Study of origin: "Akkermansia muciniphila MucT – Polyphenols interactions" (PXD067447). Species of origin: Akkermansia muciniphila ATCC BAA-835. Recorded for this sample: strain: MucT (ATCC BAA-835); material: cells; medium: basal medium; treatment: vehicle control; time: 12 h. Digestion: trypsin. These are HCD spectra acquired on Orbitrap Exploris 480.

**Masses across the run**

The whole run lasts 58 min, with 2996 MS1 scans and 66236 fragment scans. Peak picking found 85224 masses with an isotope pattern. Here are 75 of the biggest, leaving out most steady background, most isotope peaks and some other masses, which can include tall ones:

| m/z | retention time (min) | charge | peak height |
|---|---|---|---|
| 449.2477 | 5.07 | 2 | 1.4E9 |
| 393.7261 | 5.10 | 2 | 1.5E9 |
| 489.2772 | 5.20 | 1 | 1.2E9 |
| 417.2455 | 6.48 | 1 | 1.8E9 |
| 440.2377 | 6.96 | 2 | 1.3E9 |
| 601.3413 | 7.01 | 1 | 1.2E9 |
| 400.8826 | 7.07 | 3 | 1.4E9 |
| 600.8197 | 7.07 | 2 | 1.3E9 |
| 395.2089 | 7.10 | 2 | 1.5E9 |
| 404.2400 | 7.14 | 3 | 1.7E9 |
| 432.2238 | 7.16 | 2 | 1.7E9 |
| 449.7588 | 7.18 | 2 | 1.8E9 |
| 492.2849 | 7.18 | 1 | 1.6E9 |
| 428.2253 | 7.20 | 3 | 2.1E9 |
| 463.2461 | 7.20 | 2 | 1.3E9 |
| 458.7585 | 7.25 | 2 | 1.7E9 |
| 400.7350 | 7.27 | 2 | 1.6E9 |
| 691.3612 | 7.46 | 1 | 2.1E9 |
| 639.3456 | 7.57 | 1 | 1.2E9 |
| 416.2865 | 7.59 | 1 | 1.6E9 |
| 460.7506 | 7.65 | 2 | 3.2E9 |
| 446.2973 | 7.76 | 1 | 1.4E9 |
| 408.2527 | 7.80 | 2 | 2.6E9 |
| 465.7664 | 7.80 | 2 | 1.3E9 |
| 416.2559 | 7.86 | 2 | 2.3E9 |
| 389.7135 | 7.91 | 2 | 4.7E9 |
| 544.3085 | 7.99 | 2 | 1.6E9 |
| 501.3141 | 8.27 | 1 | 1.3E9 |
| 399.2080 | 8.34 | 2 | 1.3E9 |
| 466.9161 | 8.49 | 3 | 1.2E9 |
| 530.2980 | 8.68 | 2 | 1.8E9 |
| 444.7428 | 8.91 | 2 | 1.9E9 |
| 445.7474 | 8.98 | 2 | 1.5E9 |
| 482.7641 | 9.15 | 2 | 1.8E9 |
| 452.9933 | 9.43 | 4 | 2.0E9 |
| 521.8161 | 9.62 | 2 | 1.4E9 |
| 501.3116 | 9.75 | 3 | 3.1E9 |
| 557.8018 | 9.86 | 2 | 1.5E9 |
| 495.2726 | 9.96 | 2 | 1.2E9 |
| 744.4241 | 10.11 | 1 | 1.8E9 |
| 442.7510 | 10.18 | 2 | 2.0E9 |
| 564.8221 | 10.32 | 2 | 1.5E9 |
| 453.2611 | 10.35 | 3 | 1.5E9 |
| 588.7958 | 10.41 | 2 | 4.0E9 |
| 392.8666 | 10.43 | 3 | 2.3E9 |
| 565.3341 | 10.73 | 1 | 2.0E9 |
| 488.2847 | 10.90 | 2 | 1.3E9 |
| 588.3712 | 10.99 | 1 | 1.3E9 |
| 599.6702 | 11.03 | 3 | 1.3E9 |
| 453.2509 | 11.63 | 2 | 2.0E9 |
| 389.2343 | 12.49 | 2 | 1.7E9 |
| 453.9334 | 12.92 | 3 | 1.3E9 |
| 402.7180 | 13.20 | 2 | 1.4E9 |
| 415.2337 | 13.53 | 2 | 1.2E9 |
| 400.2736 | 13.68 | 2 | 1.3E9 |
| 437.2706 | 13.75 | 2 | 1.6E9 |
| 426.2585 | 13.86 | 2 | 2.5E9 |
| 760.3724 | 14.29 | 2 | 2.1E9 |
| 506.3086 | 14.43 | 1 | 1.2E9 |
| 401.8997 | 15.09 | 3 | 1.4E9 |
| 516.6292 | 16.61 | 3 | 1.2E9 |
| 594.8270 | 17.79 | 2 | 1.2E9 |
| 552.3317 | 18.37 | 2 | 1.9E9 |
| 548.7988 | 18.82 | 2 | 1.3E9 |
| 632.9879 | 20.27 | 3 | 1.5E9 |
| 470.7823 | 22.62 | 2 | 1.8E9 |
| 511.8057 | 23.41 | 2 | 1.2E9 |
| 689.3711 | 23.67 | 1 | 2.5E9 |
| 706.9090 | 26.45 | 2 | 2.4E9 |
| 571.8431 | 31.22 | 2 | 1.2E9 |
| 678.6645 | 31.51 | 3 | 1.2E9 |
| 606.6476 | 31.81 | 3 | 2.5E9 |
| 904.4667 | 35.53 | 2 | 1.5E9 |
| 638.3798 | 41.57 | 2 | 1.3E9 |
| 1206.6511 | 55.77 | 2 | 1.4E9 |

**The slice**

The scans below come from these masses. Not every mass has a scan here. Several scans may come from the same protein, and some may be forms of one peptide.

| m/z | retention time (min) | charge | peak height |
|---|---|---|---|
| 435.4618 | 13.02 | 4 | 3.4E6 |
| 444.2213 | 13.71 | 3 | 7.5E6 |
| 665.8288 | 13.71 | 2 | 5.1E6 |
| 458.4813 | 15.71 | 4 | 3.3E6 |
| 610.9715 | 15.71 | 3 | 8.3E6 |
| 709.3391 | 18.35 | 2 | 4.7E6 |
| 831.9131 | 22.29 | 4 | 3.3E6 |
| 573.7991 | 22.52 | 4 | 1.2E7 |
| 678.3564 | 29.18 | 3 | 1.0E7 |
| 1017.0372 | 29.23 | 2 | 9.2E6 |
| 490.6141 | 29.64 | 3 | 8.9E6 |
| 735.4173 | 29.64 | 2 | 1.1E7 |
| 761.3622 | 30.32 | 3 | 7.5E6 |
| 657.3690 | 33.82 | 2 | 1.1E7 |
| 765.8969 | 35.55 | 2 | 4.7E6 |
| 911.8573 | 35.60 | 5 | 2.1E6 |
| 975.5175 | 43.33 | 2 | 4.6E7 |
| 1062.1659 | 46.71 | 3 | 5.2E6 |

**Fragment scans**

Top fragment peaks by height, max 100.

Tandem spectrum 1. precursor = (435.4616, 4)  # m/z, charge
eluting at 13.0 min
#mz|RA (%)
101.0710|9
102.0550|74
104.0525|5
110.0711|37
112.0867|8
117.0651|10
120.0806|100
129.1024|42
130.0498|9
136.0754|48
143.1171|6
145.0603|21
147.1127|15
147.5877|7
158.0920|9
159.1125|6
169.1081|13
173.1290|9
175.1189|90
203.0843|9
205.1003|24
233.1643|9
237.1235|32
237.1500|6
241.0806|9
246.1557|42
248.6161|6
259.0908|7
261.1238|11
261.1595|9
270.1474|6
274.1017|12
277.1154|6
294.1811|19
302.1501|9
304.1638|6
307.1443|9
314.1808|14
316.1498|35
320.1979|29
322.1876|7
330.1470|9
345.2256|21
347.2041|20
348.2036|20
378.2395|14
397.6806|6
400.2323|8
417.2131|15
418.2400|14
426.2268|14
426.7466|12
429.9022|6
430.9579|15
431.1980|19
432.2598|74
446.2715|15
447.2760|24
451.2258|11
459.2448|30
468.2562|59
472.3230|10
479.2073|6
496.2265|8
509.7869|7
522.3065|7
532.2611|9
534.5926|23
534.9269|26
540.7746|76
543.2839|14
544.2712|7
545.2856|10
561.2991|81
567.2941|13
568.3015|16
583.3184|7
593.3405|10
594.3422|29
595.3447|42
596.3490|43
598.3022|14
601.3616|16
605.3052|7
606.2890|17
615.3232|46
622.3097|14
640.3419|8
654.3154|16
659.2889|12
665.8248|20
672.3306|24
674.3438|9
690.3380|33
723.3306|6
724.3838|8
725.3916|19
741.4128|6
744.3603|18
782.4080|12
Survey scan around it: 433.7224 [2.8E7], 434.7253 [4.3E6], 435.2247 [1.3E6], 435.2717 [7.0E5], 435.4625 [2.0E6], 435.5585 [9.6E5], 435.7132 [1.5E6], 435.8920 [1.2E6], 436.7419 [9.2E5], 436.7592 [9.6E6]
Fragment matches:
175.1189	y1 +R
304.1638	y2 +E
674.3438	y5 +LEQ
459.2448	y7++ +SR
540.7746	y8++ +Y
622.3097	y9++ +Y
665.8248	y10++ +S
723.3306	y11++ +D
534.5926	y12+++ +R
147.5877	b2++ +HR
205.1003	b3++ +D
496.2265	b4 +S
248.6161	b4++
659.2889	b5 +Y
330.1470	b5++
654.3154	b10++
158.0920	y1-NH3
532.2611	y8-NH3++
479.2073	b4-NH3
430.9579	parent-H2O++++
431.1980	parent-NH3++++
101.0710	imm Q
102.0550	imm E
110.0711	imm H
112.0867	imm R-NH3
136.0754	imm Y
534.9269	y12+++ iso1
Proposed peptides: {"HRDSYYSRLEQER": "99%"}

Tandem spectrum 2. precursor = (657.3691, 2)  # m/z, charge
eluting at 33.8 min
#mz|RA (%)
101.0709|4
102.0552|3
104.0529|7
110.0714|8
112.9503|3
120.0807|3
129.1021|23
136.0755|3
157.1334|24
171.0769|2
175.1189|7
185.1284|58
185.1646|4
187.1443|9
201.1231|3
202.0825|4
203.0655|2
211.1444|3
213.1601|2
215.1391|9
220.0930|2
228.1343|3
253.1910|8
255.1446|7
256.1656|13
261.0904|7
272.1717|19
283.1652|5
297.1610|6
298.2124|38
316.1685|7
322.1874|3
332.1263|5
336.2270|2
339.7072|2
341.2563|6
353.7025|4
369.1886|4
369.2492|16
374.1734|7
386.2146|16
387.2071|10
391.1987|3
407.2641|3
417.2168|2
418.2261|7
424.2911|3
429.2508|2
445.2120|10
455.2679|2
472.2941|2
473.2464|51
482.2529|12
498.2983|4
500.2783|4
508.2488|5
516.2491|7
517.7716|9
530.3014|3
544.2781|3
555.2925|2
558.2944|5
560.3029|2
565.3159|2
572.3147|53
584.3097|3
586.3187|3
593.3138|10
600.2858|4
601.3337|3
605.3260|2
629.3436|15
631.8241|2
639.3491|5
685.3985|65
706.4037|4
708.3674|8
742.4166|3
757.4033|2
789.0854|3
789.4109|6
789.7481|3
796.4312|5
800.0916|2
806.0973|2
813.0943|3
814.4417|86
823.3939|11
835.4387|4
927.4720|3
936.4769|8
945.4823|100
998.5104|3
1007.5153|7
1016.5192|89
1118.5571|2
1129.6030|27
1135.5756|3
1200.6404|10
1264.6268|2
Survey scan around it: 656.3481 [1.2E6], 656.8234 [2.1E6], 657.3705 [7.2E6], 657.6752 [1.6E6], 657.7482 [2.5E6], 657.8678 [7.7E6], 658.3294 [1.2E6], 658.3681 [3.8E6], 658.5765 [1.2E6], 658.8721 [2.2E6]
Fragment matches:
175.1189	y1 +R
272.1717	y2 +P
386.2146	y3 +N
473.2464	y4 +S
572.3147	y5 +V
685.3985	y6 +L
814.4417	y7 +E
945.4823	y8 +M
1016.5192	y9 +A
1129.6030	y10 +L
1200.6404	y11 +A
185.1284	b2 +LA
298.2124	b3 +L
369.2492	b4 +A
742.4166	b7 +MEL
255.1446	y2-NH3
369.1886	y3-NH3
555.2925	y5-NH3
796.4312	y7-H2O
927.4720	y8-H2O
998.5104	y9-H2O
157.1334	a2
341.2563	a4
185.1646	internal-LV-CO
202.0825	internal-SN
213.1601	internal-LV
256.1656	internal-ALA
261.0904	internal-ME
316.1685	internal-LAM
332.1263	internal-AME
374.1734	internal-MEL
387.2071	internal-ALAM
445.2120	internal-LAME
102.0552	imm E
104.0529	imm M
Proposed peptides: {"LALAMELVSNPR": "99%"}

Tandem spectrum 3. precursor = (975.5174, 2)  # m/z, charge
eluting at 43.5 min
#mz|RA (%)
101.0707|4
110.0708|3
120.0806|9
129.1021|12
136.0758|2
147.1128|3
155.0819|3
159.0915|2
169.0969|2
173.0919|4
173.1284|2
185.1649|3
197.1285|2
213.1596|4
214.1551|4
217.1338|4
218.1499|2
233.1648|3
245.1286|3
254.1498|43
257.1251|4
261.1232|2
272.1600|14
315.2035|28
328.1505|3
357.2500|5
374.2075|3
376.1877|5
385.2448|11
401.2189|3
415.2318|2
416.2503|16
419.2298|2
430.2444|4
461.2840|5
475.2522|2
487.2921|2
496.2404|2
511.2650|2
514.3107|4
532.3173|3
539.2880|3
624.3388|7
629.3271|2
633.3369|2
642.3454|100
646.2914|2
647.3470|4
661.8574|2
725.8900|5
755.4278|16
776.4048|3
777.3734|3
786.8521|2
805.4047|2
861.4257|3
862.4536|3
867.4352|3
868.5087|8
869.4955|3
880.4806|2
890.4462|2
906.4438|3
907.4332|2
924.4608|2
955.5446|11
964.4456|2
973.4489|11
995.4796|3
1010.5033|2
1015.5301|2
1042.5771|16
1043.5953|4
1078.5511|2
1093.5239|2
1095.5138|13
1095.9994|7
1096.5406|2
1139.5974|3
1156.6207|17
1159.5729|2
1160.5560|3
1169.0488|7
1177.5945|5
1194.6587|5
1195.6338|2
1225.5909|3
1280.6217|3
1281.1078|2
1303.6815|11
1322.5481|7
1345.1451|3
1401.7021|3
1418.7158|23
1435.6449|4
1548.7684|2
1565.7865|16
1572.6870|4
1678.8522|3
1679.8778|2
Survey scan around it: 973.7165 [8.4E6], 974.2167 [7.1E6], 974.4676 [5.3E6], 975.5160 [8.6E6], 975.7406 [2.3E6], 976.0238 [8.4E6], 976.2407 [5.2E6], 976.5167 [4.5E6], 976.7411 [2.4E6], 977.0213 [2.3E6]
Fragment matches: -
Proposed peptides: no reliable match

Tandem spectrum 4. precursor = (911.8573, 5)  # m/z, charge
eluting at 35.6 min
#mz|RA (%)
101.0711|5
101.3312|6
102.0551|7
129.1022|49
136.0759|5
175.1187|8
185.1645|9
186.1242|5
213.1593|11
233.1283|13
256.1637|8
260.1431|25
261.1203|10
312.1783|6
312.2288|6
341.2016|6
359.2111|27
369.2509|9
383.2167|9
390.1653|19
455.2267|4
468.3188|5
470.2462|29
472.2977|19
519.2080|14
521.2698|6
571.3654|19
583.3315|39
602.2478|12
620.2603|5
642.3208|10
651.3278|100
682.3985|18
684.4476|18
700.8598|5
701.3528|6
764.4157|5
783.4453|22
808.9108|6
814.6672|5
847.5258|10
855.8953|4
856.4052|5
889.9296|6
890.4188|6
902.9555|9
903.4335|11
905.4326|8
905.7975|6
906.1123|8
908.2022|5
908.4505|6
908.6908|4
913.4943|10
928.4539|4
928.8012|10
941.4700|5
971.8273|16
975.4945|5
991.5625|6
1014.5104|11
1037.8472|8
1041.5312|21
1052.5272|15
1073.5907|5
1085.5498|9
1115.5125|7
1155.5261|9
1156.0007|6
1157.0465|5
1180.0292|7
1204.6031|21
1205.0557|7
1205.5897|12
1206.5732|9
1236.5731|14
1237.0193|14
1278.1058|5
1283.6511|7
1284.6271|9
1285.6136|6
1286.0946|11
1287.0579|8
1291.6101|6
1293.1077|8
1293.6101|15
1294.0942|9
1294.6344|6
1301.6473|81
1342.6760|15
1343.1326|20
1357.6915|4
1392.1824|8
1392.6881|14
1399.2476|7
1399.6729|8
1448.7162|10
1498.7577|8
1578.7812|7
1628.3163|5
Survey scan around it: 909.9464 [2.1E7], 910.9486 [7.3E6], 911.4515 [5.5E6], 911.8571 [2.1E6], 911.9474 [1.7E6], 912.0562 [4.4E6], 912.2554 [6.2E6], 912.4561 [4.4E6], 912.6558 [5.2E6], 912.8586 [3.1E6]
Fragment matches:
175.1187	y1 +R
312.1783	y2 +H
383.2167	y3 +A
470.2462	y4 +S
583.3315	y5 +L
682.3985	y6 +V
783.4453	y7 +T
1041.5312	y9 +EE
521.2698	y9++
1204.6031	y10 +Y
1301.6473	y11 +P
651.3278	y11++
700.8598	y12++ +V
1399.6729	y36+++
260.1431	b2 +MK
359.2111	b3 +V
472.2977	b4 +I
571.3654	b5 +V
684.4476	b6 +I
991.5625	b9 +YGS
975.4945	b17++
1283.6511	b22++
1392.6881	b24++ +FA
928.8012	b24+++
1014.5104	b26+++ +QE
1052.5272	b27+++ +N
1085.5498	b28+++ +V
1284.6271	y11-NH3
642.3208	y11-H2O++
1294.6344	y22-H2O++
341.2016	b3-H2O
908.4505	parent-NH3^5
185.1645	internal-VI-CO
213.1593	internal-VI
312.2288	internal-VIV
390.1653	internal-PYE
455.2267	internal-PNDK
519.2080	internal-PYEE
620.2603	internal-PYEET
101.0711	imm Q
102.0551	imm E
136.0759	imm Y
Proposed peptides: {"MKVIVIYGSPNDKPFMEPAREYFAQENVPYEETVLSAHR": "99%"}

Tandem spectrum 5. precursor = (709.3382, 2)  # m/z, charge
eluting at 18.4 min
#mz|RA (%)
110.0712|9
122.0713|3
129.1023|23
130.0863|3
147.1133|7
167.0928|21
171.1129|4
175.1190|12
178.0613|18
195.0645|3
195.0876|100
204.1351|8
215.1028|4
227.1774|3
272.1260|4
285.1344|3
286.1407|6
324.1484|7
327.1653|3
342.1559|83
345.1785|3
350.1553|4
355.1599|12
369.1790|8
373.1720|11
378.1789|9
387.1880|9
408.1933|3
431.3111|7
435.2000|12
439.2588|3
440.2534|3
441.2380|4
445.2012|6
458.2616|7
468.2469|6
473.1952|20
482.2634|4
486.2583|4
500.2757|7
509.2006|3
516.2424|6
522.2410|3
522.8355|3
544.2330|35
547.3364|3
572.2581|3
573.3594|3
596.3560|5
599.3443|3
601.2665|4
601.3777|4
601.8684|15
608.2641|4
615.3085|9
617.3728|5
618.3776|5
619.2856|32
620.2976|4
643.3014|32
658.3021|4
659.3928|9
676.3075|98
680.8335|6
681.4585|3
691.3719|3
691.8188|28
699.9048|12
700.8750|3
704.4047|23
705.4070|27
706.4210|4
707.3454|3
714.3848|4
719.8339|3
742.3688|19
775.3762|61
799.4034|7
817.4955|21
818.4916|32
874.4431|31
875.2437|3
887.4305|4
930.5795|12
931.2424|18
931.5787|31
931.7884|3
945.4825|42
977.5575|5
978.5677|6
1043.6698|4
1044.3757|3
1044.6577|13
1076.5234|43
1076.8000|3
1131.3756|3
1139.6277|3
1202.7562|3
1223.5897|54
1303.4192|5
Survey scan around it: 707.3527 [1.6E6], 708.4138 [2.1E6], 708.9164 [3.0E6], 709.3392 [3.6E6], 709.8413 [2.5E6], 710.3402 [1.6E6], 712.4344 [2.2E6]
Fragment matches:
147.1133	y1 +K
204.1351	y2 +G
378.1789	y3 +C[+71.0371]
435.2000	y4 +G
619.2856	y6 +PS
676.3075	y7 +G
775.3762	y8 +V
874.4431	y9 +V
945.4825	y10 +A
1076.5234	y11 +M
1223.5897	y12 +F
680.8335	y13++ +H
195.0876	b2 +GH
342.1559	b3 +F
473.1952	b4 +M
544.2330	b5 +A
643.3014	b6 +V
742.3688	b7 +V
129.1023	y1-H2O
130.0863	y1-NH3
658.3021	y7-H2O
324.1484	b3-H2O
167.0928	a2
445.2012	a4
516.2424	a5
615.3085	a6
171.1129	internal-AV
285.1344	internal-HF
350.1553	internal-FMA
110.0712	imm H
Proposed peptides: {"GHFMAVVGPSGC[+71.0371]GK": "75%"}

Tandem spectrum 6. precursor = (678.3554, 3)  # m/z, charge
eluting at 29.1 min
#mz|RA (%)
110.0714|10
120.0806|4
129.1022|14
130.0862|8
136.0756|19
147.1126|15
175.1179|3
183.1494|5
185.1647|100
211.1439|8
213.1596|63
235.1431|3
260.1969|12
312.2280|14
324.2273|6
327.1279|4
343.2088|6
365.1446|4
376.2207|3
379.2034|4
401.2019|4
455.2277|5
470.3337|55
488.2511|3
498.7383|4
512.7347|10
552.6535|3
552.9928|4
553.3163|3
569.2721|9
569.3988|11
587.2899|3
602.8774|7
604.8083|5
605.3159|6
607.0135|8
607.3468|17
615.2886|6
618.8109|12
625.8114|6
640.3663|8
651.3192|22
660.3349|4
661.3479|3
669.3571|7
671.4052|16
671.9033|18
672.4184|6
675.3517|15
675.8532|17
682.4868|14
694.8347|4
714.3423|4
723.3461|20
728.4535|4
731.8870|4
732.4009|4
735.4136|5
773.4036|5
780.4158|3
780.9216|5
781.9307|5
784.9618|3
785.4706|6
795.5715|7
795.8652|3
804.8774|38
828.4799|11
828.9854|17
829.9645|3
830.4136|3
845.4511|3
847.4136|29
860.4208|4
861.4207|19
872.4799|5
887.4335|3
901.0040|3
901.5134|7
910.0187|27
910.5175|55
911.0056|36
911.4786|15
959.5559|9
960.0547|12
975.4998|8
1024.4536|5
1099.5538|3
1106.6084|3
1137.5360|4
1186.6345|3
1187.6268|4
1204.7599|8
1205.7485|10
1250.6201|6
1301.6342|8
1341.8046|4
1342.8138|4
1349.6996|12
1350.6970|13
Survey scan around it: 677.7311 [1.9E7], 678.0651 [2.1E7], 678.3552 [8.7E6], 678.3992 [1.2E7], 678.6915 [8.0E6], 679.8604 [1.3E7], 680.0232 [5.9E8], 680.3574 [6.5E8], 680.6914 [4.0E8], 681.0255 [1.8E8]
Fragment matches:
175.1179	y1 +R
343.2088	y3 +PA
847.4136	y7
975.4998	y8 +K
1301.6342	y11 +PND
651.3192	y11++
694.8347	y12++ +S
723.3461	y13++ +G
804.8774	y14++ +Y
861.4207	y15++ +I
213.1596	b2 +VI
312.2280	b3 +V
455.2277	y4-NH3
714.3423	y13-H2O++
795.8652	y14-H2O++
185.1647	a2
327.1279	internal-PND
488.2511	internal-DKPF
120.0806	imm F
136.0756	imm Y
Proposed peptides: {"VIVIYGSPNDKPFMEPAR": "99%"}
Another precursor seems to contribute: IVYSNLHGTGGHIIVPLLK (3+), giving y1 147.1126, y2 260.1969, b3 376.2207, y4 470.3337, y5 569.3988, y6 682.4868, y7 795.5715, b11 1099.5538, y13 1341.8046, b13 1349.6996

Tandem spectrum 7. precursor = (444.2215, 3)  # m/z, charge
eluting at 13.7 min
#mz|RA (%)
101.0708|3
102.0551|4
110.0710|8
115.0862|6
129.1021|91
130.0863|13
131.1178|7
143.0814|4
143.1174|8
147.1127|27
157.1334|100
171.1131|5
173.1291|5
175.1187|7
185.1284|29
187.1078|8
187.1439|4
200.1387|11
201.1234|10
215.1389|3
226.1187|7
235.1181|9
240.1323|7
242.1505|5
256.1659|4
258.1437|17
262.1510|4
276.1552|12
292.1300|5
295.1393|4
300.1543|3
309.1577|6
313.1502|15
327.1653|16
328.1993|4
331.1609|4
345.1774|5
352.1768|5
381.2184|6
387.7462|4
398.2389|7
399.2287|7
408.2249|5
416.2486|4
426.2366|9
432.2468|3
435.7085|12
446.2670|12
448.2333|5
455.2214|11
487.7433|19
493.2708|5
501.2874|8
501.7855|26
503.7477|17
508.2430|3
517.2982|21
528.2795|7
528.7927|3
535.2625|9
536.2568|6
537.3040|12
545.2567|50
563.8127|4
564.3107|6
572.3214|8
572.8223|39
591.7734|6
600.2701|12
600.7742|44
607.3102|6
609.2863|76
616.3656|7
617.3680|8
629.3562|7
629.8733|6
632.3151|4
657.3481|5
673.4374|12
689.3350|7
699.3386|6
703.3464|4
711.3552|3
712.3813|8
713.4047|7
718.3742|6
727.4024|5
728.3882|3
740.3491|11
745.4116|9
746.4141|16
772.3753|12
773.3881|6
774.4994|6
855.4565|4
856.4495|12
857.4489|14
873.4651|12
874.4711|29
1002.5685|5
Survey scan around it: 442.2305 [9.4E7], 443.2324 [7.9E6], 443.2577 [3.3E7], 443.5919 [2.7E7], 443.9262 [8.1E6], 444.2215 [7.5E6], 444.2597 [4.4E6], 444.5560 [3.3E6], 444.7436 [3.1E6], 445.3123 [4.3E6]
Fragment matches:
175.1187	y1 +R
262.1510	y2 +S
448.2333	y3 +W
535.2625	y4 +S
632.3151	y5 +P
689.3350	y6 +G
487.7433	y8++ +RE
545.2567	y9++ +D
609.2863	y10++ +Q
242.1505	b2 +LQ
699.3386	b6
536.2568	y9-H2O++
600.7742	y10-NH3++
313.1502	b5-NH3++
101.0708	imm Q
102.0551	imm E
Proposed peptides: {"LQDREGPSWSR": "99%"}
Another precursor seems to contribute: ALAAKQEVAGIEK (3+), giving y1 147.1127, b2 185.1284, b3 256.1659, y2 276.1552, y5 517.2982, y6 616.3656, y7 745.4116, y8 873.4651

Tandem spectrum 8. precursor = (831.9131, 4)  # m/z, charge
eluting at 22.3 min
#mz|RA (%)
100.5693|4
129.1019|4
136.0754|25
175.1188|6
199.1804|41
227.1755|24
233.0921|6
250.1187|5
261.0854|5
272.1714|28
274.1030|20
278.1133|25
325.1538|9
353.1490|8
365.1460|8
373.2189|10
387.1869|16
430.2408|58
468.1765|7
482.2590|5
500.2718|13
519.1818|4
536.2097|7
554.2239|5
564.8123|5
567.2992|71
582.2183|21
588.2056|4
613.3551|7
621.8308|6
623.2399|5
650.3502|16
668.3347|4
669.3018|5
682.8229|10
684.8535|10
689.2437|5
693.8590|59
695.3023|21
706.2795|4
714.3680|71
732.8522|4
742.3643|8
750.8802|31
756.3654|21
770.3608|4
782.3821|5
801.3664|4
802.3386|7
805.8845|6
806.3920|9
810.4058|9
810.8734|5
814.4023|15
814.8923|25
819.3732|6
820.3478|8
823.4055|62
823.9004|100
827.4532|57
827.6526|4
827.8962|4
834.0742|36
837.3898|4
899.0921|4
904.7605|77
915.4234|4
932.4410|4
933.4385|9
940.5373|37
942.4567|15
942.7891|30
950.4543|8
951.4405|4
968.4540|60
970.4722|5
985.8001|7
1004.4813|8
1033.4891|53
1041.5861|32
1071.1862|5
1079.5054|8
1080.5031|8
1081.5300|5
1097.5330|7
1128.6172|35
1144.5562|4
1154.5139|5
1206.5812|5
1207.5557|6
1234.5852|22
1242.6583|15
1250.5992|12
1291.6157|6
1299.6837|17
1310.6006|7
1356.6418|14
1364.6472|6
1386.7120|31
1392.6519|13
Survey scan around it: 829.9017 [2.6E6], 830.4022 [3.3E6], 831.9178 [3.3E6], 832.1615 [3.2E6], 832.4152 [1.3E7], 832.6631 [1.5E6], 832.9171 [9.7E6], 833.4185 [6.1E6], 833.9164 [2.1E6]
Fragment matches:
806.3920	y7
1079.5054	y10 +SGE
1207.5557	y12 +GA
732.8522	y14++ +KE
1144.5562	y22++
1250.5992	y24++ +PD
834.0742	y24+++
1356.6418	y26++ +PD
904.7605	y26+++
942.4567	y27+++ +L
1004.4813	y29+++ +GE
1033.4891	y30+++ +S
1071.1862	y31+++ +L
227.1755	b2 +IL
500.2718	b5 +SGE
613.3551	b6 +L
129.1019	y1-H2O
482.2590	b5-H2O
199.1804	a2
827.6526	parent-NH3++++
274.1030	internal-SGE
387.1869	internal-EKE
827.8962	parent-NH3++++ iso1
942.7891	y27+++ iso1
1080.5031	y10 iso1
Proposed peptides: {"ILSGELPDPDAVRPAEAEKEGASGESGTEREK": "90%"}

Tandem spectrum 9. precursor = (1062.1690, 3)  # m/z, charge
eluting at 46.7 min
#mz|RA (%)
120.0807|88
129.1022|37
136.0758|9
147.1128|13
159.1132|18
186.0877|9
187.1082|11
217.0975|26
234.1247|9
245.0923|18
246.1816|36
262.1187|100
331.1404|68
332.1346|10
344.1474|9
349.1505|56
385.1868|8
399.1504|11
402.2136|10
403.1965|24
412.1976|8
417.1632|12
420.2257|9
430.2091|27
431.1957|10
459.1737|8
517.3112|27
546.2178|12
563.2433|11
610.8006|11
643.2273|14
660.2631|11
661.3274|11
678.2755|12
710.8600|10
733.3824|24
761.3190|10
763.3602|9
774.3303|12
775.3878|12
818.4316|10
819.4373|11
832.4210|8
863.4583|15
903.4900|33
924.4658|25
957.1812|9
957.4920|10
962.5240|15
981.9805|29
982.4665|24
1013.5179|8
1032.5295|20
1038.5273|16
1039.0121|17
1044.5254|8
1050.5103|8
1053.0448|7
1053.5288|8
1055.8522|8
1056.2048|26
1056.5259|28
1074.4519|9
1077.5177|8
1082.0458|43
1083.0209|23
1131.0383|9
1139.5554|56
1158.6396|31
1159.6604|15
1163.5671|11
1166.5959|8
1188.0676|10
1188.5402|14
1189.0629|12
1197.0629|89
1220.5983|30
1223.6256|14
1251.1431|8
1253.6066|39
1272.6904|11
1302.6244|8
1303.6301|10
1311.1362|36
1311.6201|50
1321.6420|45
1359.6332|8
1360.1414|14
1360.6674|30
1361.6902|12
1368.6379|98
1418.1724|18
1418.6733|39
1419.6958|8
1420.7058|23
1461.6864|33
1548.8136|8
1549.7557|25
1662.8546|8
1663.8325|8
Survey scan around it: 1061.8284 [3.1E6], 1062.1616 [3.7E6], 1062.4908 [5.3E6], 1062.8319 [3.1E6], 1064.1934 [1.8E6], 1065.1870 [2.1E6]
Fragment matches:
147.1128	y1 +K
246.1816	y2 +V
517.3112	y4 +RD
733.3824	y6 +TD
903.4900	y8 +GI
1032.5295	y9 +E
1163.5671	y10 +M
1220.5983	y11 +G
610.8006	y11++
1321.6420	y12 +T
661.3274	y12++
1420.7058	y13 +V
710.8600	y13++
1549.7557	y14 +E
775.3878	y14++
1662.8546	y15 +L
924.4658	y17++ +NA
981.9805	y18++ +D
1038.5273	y19++ +I
1082.0458	y20++ +S
1139.5554	y21++ +D
1197.0629	y22++ +D
1253.6066	y23++ +L
1311.1362	y24++ +D
1368.6379	y25++ +D
1418.1724	y26++ +V
1461.6864	y27++ +S
262.1187	b2 +FN
349.1505	b3 +S
563.2433	b5 +VD
678.2755	b6 +D
129.1022	y1-H2O
1303.6301	y12-H2O
1131.0383	y21-NH3++
1188.0676	y22-H2O++
1188.5402	y22-NH3++
1302.6244	y24-NH3++
1359.6332	y25-H2O++
1360.1414	y25-NH3++
245.0923	b2-NH3
331.1404	b3-H2O
430.2091	b4-H2O
431.1957	b4-NH3
546.2178	b5-NH3
660.2631	b6-H2O
774.3303	b7-NH3
234.1247	a2
159.1132	internal-SV-CO
186.0877	internal-NA
187.1082	internal-SV
344.1474	internal-DDL
417.1632	internal-SVDD
459.1737	internal-DDLD
120.0807	imm F
1418.6733	y26++ iso1
Proposed peptides: {"FNSVDDLDDSIDNALEVTGMEGITDRDVK at M+1": "90%"}

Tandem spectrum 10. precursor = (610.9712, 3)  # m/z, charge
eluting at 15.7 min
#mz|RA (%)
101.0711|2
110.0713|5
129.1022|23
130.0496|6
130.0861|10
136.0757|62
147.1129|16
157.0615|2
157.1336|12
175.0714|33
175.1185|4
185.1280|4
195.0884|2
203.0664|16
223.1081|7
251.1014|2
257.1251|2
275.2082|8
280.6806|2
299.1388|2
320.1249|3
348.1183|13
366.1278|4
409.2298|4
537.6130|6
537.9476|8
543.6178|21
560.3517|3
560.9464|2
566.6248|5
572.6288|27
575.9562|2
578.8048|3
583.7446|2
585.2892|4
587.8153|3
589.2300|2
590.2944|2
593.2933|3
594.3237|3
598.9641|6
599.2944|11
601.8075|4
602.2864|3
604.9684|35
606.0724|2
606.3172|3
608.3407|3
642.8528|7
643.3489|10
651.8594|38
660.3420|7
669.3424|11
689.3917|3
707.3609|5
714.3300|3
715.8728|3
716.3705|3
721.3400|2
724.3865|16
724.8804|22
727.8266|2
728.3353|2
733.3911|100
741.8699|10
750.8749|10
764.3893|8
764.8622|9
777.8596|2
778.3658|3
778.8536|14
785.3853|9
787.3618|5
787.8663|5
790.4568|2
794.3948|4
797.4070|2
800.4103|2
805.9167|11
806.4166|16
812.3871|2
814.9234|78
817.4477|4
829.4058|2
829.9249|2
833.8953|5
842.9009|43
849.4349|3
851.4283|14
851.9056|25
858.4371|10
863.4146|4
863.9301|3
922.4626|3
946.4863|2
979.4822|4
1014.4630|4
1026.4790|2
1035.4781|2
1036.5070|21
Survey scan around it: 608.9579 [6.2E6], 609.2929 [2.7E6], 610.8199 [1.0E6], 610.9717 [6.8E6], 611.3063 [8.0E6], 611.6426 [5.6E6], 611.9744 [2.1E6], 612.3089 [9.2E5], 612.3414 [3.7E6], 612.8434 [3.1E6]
Fragment matches:
147.1129	y1 +K
275.2082	y2 +K
560.3517	y4 +RE
280.6806	y4++
689.3917	y5 +E
817.4477	y6 +Q
409.2298	y6++
946.4863	y7 +E
608.3407	y9++ +RL
651.8594	y10++ +S
733.3911	y11++ +Y
814.9234	y12++ +Y
543.6178	y12+++
858.4371	y13++ +S
572.6288	y13+++
203.0664	b2 +DS
366.1278	b3 +Y
1014.4630	b8
714.3300	b11++ +QER
778.8536	b12++ +E
842.9009	b13++ +K
129.1022	y1-H2O
130.0861	y1-NH3
642.8528	y10-H2O++
643.3489	y10-NH3++
724.3865	y11-H2O++
724.8804	y11-NH3++
805.9167	y12-H2O++
806.4166	y12-NH3++
849.4349	y13-H2O++
348.1183	b3-H2O
833.8953	b13-H2O++
175.0714	a2
604.9684	parent-H2O+++
223.1081	internal-SY-CO
251.1014	internal-SY
101.0711	imm Q
136.0757	imm Y
Proposed peptides: {"DSYYSRLEQEREKK": "99%"}
Another precursor seems to contribute: ALGGASGGYVSGPK (2+), giving b2 185.1280, y8 764.3893, y9 851.4283, y10 922.4626, y11 979.4822, y12 1036.5070

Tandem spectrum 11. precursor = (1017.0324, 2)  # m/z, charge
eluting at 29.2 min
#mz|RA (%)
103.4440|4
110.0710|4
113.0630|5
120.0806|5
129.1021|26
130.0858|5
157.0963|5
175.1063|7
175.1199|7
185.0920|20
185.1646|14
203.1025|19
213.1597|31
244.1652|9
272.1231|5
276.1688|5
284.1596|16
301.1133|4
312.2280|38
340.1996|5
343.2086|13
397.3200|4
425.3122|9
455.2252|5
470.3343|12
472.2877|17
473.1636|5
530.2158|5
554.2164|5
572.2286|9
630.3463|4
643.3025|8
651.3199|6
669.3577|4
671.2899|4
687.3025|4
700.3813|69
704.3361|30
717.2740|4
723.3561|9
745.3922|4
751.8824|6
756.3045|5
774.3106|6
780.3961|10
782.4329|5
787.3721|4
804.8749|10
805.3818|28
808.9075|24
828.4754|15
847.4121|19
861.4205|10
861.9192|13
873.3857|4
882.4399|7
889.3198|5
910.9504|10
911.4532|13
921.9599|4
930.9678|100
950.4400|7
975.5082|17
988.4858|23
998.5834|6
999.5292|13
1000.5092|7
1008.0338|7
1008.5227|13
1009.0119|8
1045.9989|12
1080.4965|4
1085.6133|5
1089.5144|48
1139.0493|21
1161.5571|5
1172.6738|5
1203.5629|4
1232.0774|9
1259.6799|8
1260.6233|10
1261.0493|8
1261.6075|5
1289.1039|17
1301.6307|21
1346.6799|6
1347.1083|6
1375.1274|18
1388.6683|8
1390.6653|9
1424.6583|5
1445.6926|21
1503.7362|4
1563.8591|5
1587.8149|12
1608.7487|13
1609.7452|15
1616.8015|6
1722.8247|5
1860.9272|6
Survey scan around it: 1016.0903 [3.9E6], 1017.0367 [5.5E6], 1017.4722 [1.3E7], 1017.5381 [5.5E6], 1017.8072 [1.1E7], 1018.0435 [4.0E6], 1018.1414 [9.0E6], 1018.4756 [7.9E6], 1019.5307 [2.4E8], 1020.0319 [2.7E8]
Same neutral mass as scan 6, at another charge and at about the same time. Shared peaks include that scan's y1, y3, y7, y8, y11, y11++, y14++ and y15++.
Fragment matches:
175.1199	y1 +R
343.2086	y3 +PA
847.4121	y7
975.5082	y8 +K
1301.6307	y11 +PND
651.3199	y11++
1388.6683	y12 +S
1445.6926	y13 +G
1608.7487	y14 +Y
804.8749	y14++
861.4205	y15++ +I
910.9504	y16++ +V
213.1597	b2 +VI
312.2280	b3 +V
425.3122	b4 +I
455.2252	y4-NH3
185.1646	a2
397.3200	a4
1008.0338	parent-H2O++
1008.5227	parent-NH3++
120.0806	imm F
861.9192	y15++ iso1
911.4532	y16++ iso1
1609.7452	y14 iso1
Proposed peptides: {"VIVIYGSPNDKPFMEPAR": "99%"}
Another precursor seems to contribute: TTVGDGGGEVSDDPFGGGGESSSGLKPMPSIR (3+), giving b2 203.1025, y4 472.2877, y6 700.3813, y7 828.4754, y9 998.5834, y10 1085.6133, y12 1259.6799, y17 1616.8015, y19 1860.9272

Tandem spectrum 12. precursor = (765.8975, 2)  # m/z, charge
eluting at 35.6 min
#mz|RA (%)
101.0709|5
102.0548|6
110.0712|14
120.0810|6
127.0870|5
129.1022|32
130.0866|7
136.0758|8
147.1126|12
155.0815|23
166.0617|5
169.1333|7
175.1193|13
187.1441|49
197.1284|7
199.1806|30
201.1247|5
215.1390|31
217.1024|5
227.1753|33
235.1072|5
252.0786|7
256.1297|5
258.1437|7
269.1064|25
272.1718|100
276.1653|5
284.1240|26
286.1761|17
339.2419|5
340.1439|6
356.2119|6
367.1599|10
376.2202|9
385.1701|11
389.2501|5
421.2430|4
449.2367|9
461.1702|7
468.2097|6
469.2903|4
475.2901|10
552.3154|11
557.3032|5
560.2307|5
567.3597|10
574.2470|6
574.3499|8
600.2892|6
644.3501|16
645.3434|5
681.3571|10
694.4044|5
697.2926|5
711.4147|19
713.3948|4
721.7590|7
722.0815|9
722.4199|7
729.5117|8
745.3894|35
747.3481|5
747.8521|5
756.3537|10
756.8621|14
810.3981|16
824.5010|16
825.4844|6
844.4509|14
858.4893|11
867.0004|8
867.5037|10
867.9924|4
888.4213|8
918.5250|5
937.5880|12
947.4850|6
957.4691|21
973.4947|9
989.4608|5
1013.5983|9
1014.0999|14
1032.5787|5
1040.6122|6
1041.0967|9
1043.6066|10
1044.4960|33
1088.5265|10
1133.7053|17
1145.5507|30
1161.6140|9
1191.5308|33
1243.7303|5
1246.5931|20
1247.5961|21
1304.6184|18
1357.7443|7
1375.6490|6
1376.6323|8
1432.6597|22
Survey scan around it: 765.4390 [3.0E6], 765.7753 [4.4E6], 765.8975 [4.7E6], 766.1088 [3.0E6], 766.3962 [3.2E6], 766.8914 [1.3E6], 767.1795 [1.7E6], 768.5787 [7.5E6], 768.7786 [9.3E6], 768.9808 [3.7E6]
Fragment matches:
175.1193	y1 +R
272.1718	y2 +P
557.3032	y5 +GLD
745.3894	y7 +TS
844.4509	y8 +V
973.4947	y9 +E
1088.5265	y10 +D
1191.5308	y11 +C
1304.6184	y12 +I
227.1753	b2 +LL
199.1806	a2
258.1437	internal-SGL
461.1702	internal-ICDE
102.0548	imm E
Proposed peptides: {"LLICDEVTSGLDPR": "99%"}
Another precursor seems to contribute: TLAYIKDLNEPVILHVVTQK (3+), giving y1 147.1126, b2 215.1390, b3 286.1761, y3 376.2202, b4 449.2367, y4 475.2901, y6 711.4147, y7 824.5010, b8 918.5250, y8 937.5880, b9 1032.5787, y10 1133.7053, b10 1161.6140, b12 1357.7443

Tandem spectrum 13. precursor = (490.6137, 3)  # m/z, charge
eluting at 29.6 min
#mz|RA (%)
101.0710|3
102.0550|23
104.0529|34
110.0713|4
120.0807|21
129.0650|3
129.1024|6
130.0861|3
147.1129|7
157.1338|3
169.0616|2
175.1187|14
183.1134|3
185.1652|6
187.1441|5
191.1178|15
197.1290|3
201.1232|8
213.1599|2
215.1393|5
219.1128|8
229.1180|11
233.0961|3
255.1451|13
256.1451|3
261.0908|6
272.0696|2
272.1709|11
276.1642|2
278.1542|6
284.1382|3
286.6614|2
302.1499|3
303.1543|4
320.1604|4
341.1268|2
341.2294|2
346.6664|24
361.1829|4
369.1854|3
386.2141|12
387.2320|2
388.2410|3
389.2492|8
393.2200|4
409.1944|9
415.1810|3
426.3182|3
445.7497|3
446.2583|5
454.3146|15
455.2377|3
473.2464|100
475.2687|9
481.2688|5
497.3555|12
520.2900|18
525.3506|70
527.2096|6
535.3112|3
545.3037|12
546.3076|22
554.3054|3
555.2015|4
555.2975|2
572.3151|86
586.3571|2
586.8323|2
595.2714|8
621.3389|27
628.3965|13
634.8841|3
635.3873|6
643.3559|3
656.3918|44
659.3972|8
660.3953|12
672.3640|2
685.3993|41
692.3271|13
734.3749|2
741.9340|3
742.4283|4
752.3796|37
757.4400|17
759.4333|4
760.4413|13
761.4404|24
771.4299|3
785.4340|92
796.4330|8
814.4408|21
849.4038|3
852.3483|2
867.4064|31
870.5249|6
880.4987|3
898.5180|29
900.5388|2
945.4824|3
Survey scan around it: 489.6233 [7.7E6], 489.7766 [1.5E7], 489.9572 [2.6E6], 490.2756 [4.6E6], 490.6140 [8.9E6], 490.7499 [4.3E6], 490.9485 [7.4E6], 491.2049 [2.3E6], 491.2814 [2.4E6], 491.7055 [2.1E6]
Against scan 2, the neutral mass is about 156.10 Da heavier. Shared peaks include that scan's y1, y2, y3, y4, y5, y6, y7 and y8. Moved by the same mass: that scan's b2 to 341.2294 (b3 here), b3 to 454.3146 (b4 here), b4 to 525.3506 (b5 here), b7 to 898.5180 (b8 here).
Fragment matches:
175.1187	y1 +R
272.1709	y2 +P
386.2141	y3 +N
473.2464	y4 +S
572.3151	y5 +V
286.6614	y5++
685.3993	y6 +L
814.4408	y7 +E
945.4824	y8 +M
341.2294	b3 +RLA
454.3146	b4 +L
525.3506	b5 +A
656.3918	b6 +M
785.4340	b7 +E
393.2200	b7++
898.5180	b8 +L
255.1451	y2-NH3
369.1854	y3-NH3
455.2377	y4-H2O
554.3054	y5-H2O
796.4330	y7-H2O
880.4987	b8-H2O
426.3182	a4
497.3555	a5
628.3965	a6
757.4400	a7
870.5249	a8
185.1652	internal-LV-CO
213.1599	internal-LV
233.0961	internal-ME-CO
261.0908	internal-ME
102.0550	imm E
104.0529	imm M
Proposed peptides: {"RLALAMELVSNPR": "99%"}
Another precursor seems to contribute: LDMTMLTR (2+), giving b2 229.1180, y2 276.1642, y3 389.2492, y4 520.2900, y5 621.3389, y6 752.3796, y7 867.4064

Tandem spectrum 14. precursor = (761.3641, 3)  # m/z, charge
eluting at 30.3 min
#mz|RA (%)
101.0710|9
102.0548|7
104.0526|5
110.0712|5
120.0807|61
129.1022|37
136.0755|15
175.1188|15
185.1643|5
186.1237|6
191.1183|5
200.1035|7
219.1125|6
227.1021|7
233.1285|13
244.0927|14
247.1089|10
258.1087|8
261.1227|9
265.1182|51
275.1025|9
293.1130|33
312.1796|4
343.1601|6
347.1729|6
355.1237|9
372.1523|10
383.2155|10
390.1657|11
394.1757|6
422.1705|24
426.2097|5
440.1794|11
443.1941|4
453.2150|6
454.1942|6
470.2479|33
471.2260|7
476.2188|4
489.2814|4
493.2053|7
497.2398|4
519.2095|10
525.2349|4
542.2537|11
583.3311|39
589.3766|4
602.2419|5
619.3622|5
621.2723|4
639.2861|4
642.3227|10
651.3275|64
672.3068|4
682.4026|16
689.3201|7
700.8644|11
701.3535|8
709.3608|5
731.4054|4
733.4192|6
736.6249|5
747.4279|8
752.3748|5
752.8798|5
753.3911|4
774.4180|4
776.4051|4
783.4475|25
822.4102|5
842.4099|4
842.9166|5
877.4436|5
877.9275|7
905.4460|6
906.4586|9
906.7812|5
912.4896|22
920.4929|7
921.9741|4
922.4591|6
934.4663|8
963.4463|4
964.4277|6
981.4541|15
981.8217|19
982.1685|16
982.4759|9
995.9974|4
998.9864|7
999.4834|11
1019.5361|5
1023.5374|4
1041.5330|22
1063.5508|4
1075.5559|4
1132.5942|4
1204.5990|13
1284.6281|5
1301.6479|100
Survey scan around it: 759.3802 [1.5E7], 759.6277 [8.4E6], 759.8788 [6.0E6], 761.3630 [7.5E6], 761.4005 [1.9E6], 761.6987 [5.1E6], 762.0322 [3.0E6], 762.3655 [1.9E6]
Relative to scan 4, the neutral mass is about 2273.18 Da lighter. The peaks in common include that scan's y5, y6, y7, y9, y10, y11, y11++ and y12++.
Fragment matches:
175.1188	y1 +R
312.1796	y2 +H
383.2155	y3 +A
470.2479	y4 +S
583.3311	y5 +L
682.4026	y6 +V
783.4475	y7 +T
912.4896	y8 +E
1041.5330	y9 +E
1204.5990	y10 +Y
1301.6479	y11 +P
651.3275	y11++
700.8644	y12++ +V
822.4102	y14++ +EN
293.1130	b2 +EY
440.1794	b3 +F
1284.6281	y11-NH3
642.3227	y11-H2O++
877.9275	y15-NH3++
275.1025	b2-H2O
422.1705	b3-H2O
493.2053	b4-H2O
621.2723	b5-H2O
102.0548	a1
265.1182	a2
191.1183	internal-FA-CO
200.1035	internal-AQ
219.1125	internal-FA
233.1285	internal-PY-CO
244.0927	internal-EN
258.1087	internal-QE
261.1227	internal-PY
343.1601	internal-ENV
347.1729	internal-FAQ
372.1523	internal-QEN
390.1657	internal-PYE
519.2095	internal-PYEE
101.0710	imm Q
110.0712	imm H
120.0807	imm F
136.0755	imm Y
Proposed peptides: {"EYFAQENVPYEETVLSAHR": "99%"}

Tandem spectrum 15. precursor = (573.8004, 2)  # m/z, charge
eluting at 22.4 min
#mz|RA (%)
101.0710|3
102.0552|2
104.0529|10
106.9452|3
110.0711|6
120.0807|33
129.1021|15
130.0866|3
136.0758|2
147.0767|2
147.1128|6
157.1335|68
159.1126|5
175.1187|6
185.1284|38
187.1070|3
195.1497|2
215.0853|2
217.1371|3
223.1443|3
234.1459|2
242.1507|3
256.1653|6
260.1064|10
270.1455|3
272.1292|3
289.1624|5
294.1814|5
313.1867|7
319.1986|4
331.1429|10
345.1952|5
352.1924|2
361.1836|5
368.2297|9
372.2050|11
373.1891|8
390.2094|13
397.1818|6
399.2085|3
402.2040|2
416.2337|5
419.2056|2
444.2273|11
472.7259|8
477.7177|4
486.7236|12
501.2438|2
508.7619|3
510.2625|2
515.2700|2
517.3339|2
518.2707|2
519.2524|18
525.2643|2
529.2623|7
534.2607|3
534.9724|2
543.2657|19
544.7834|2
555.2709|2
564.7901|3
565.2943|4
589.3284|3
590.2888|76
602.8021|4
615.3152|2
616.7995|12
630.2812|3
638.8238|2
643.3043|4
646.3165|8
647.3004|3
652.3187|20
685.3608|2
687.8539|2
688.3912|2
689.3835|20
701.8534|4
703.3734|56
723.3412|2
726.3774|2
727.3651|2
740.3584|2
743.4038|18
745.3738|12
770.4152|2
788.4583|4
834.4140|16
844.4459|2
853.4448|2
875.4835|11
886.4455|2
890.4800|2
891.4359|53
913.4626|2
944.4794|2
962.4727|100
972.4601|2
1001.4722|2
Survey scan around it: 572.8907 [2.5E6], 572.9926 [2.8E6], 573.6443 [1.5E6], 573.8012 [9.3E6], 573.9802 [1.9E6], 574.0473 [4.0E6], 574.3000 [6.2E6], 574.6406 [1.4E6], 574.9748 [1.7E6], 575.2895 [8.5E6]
Fragment matches:
175.1187	y1 +R
289.1624	y3 +GG
390.2094	y4 +T
519.2524	y5 +E
590.2888	y6 +A
703.3734	y7 +I
352.1924	y7++
834.4140	y8 +M
891.4359	y9 +G
962.4727	y10 +A
185.1284	b2 +AI
256.1653	b3 +A
313.1867	b4 +G
444.2273	b5 +M
501.2438	y5-H2O
685.3608	y7-H2O
157.1335	a2
416.2337	a5
564.7901	parent-H2O++
242.1507	internal-IAG
260.1064	internal-AGM
373.1891	internal-IAGM
102.0552	imm E
104.0529	imm M
565.2943	parent-H2O++ iso1
Proposed peptides: {"AIAGMIAETGGR": "99%"}
Another precursor seems to contribute: TAKTEDVVSVGDVVTAK (3+), giving y1 147.1128, y3 319.1986, y5 517.3339, y7 689.3835, b7 745.3738, b8 844.4459, y9 875.4835

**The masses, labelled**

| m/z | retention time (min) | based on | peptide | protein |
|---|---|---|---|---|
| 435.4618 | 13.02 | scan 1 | HRDSYYSRLEQER | ABC transporter related (B2UQR0) |
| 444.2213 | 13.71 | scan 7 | LQDREGPSWSR | ABC transporter related (B2UQR0) |
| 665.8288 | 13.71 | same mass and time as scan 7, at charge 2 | LQDREGPSWSR | ABC transporter related (B2UQR0) |
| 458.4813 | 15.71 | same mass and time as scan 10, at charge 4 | DSYYSRLEQEREKK | ABC transporter related (B2UQR0) |
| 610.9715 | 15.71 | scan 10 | DSYYSRLEQEREKK | ABC transporter related (B2UQR0) |
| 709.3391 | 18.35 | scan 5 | GHFMAVVGPSGC[+71.0371]GK (uncertain) | ABC transporter related (B2UQR0), if the peptide is right |
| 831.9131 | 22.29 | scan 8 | ILSGELPDPDAVRPAEAEKEGASGESGTEREK | ABC transporter related (B2UQR0) |
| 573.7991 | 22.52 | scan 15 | AIAGMIAETGGR | ABC transporter related (B2UQR0) |
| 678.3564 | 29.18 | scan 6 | VIVIYGSPNDKPFMEPAR | purE |
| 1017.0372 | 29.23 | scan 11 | VIVIYGSPNDKPFMEPAR | purE |
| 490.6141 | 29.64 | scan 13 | RLALAMELVSNPR | ABC transporter related (B2UQR0) |
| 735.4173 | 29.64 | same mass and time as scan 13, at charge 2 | RLALAMELVSNPR | ABC transporter related (B2UQR0) |
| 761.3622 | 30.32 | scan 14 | EYFAQENVPYEETVLSAHR | purE |
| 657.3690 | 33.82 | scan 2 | LALAMELVSNPR | ABC transporter related (B2UQR0) |
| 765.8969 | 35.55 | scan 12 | LLICDEVTSGLDPR | ABC transporter related (B2UQR0) |
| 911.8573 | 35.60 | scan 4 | MKVIVIYGSPNDKPFMEPAREYFAQENVPYEETVLSAHR | purE |
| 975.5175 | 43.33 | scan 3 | unknown | - |
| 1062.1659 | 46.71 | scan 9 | FNSVDDLDDSIDNALEVTGMEGITDRDVK at M+1 | ABC transporter related (B2UQR0) |

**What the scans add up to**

- Scans 1, 2, 7, 8, 9, 10, 12, 13 and 15: 9 peptides of ABC transporter related (Amuc_0963, B2UQR0). These scans cover residues 50-61, 108-136, 145-171, 240-250 and 255-302 of its 590 residues. Scan 5 may belong here too.
- Scans 4, 6, 11 and 14: 3 peptides of N5-carboxyaminoimidazole ribonucleotide mutase (purE, B2ULR5). These scans cover residues 1-39 of its 136 residues.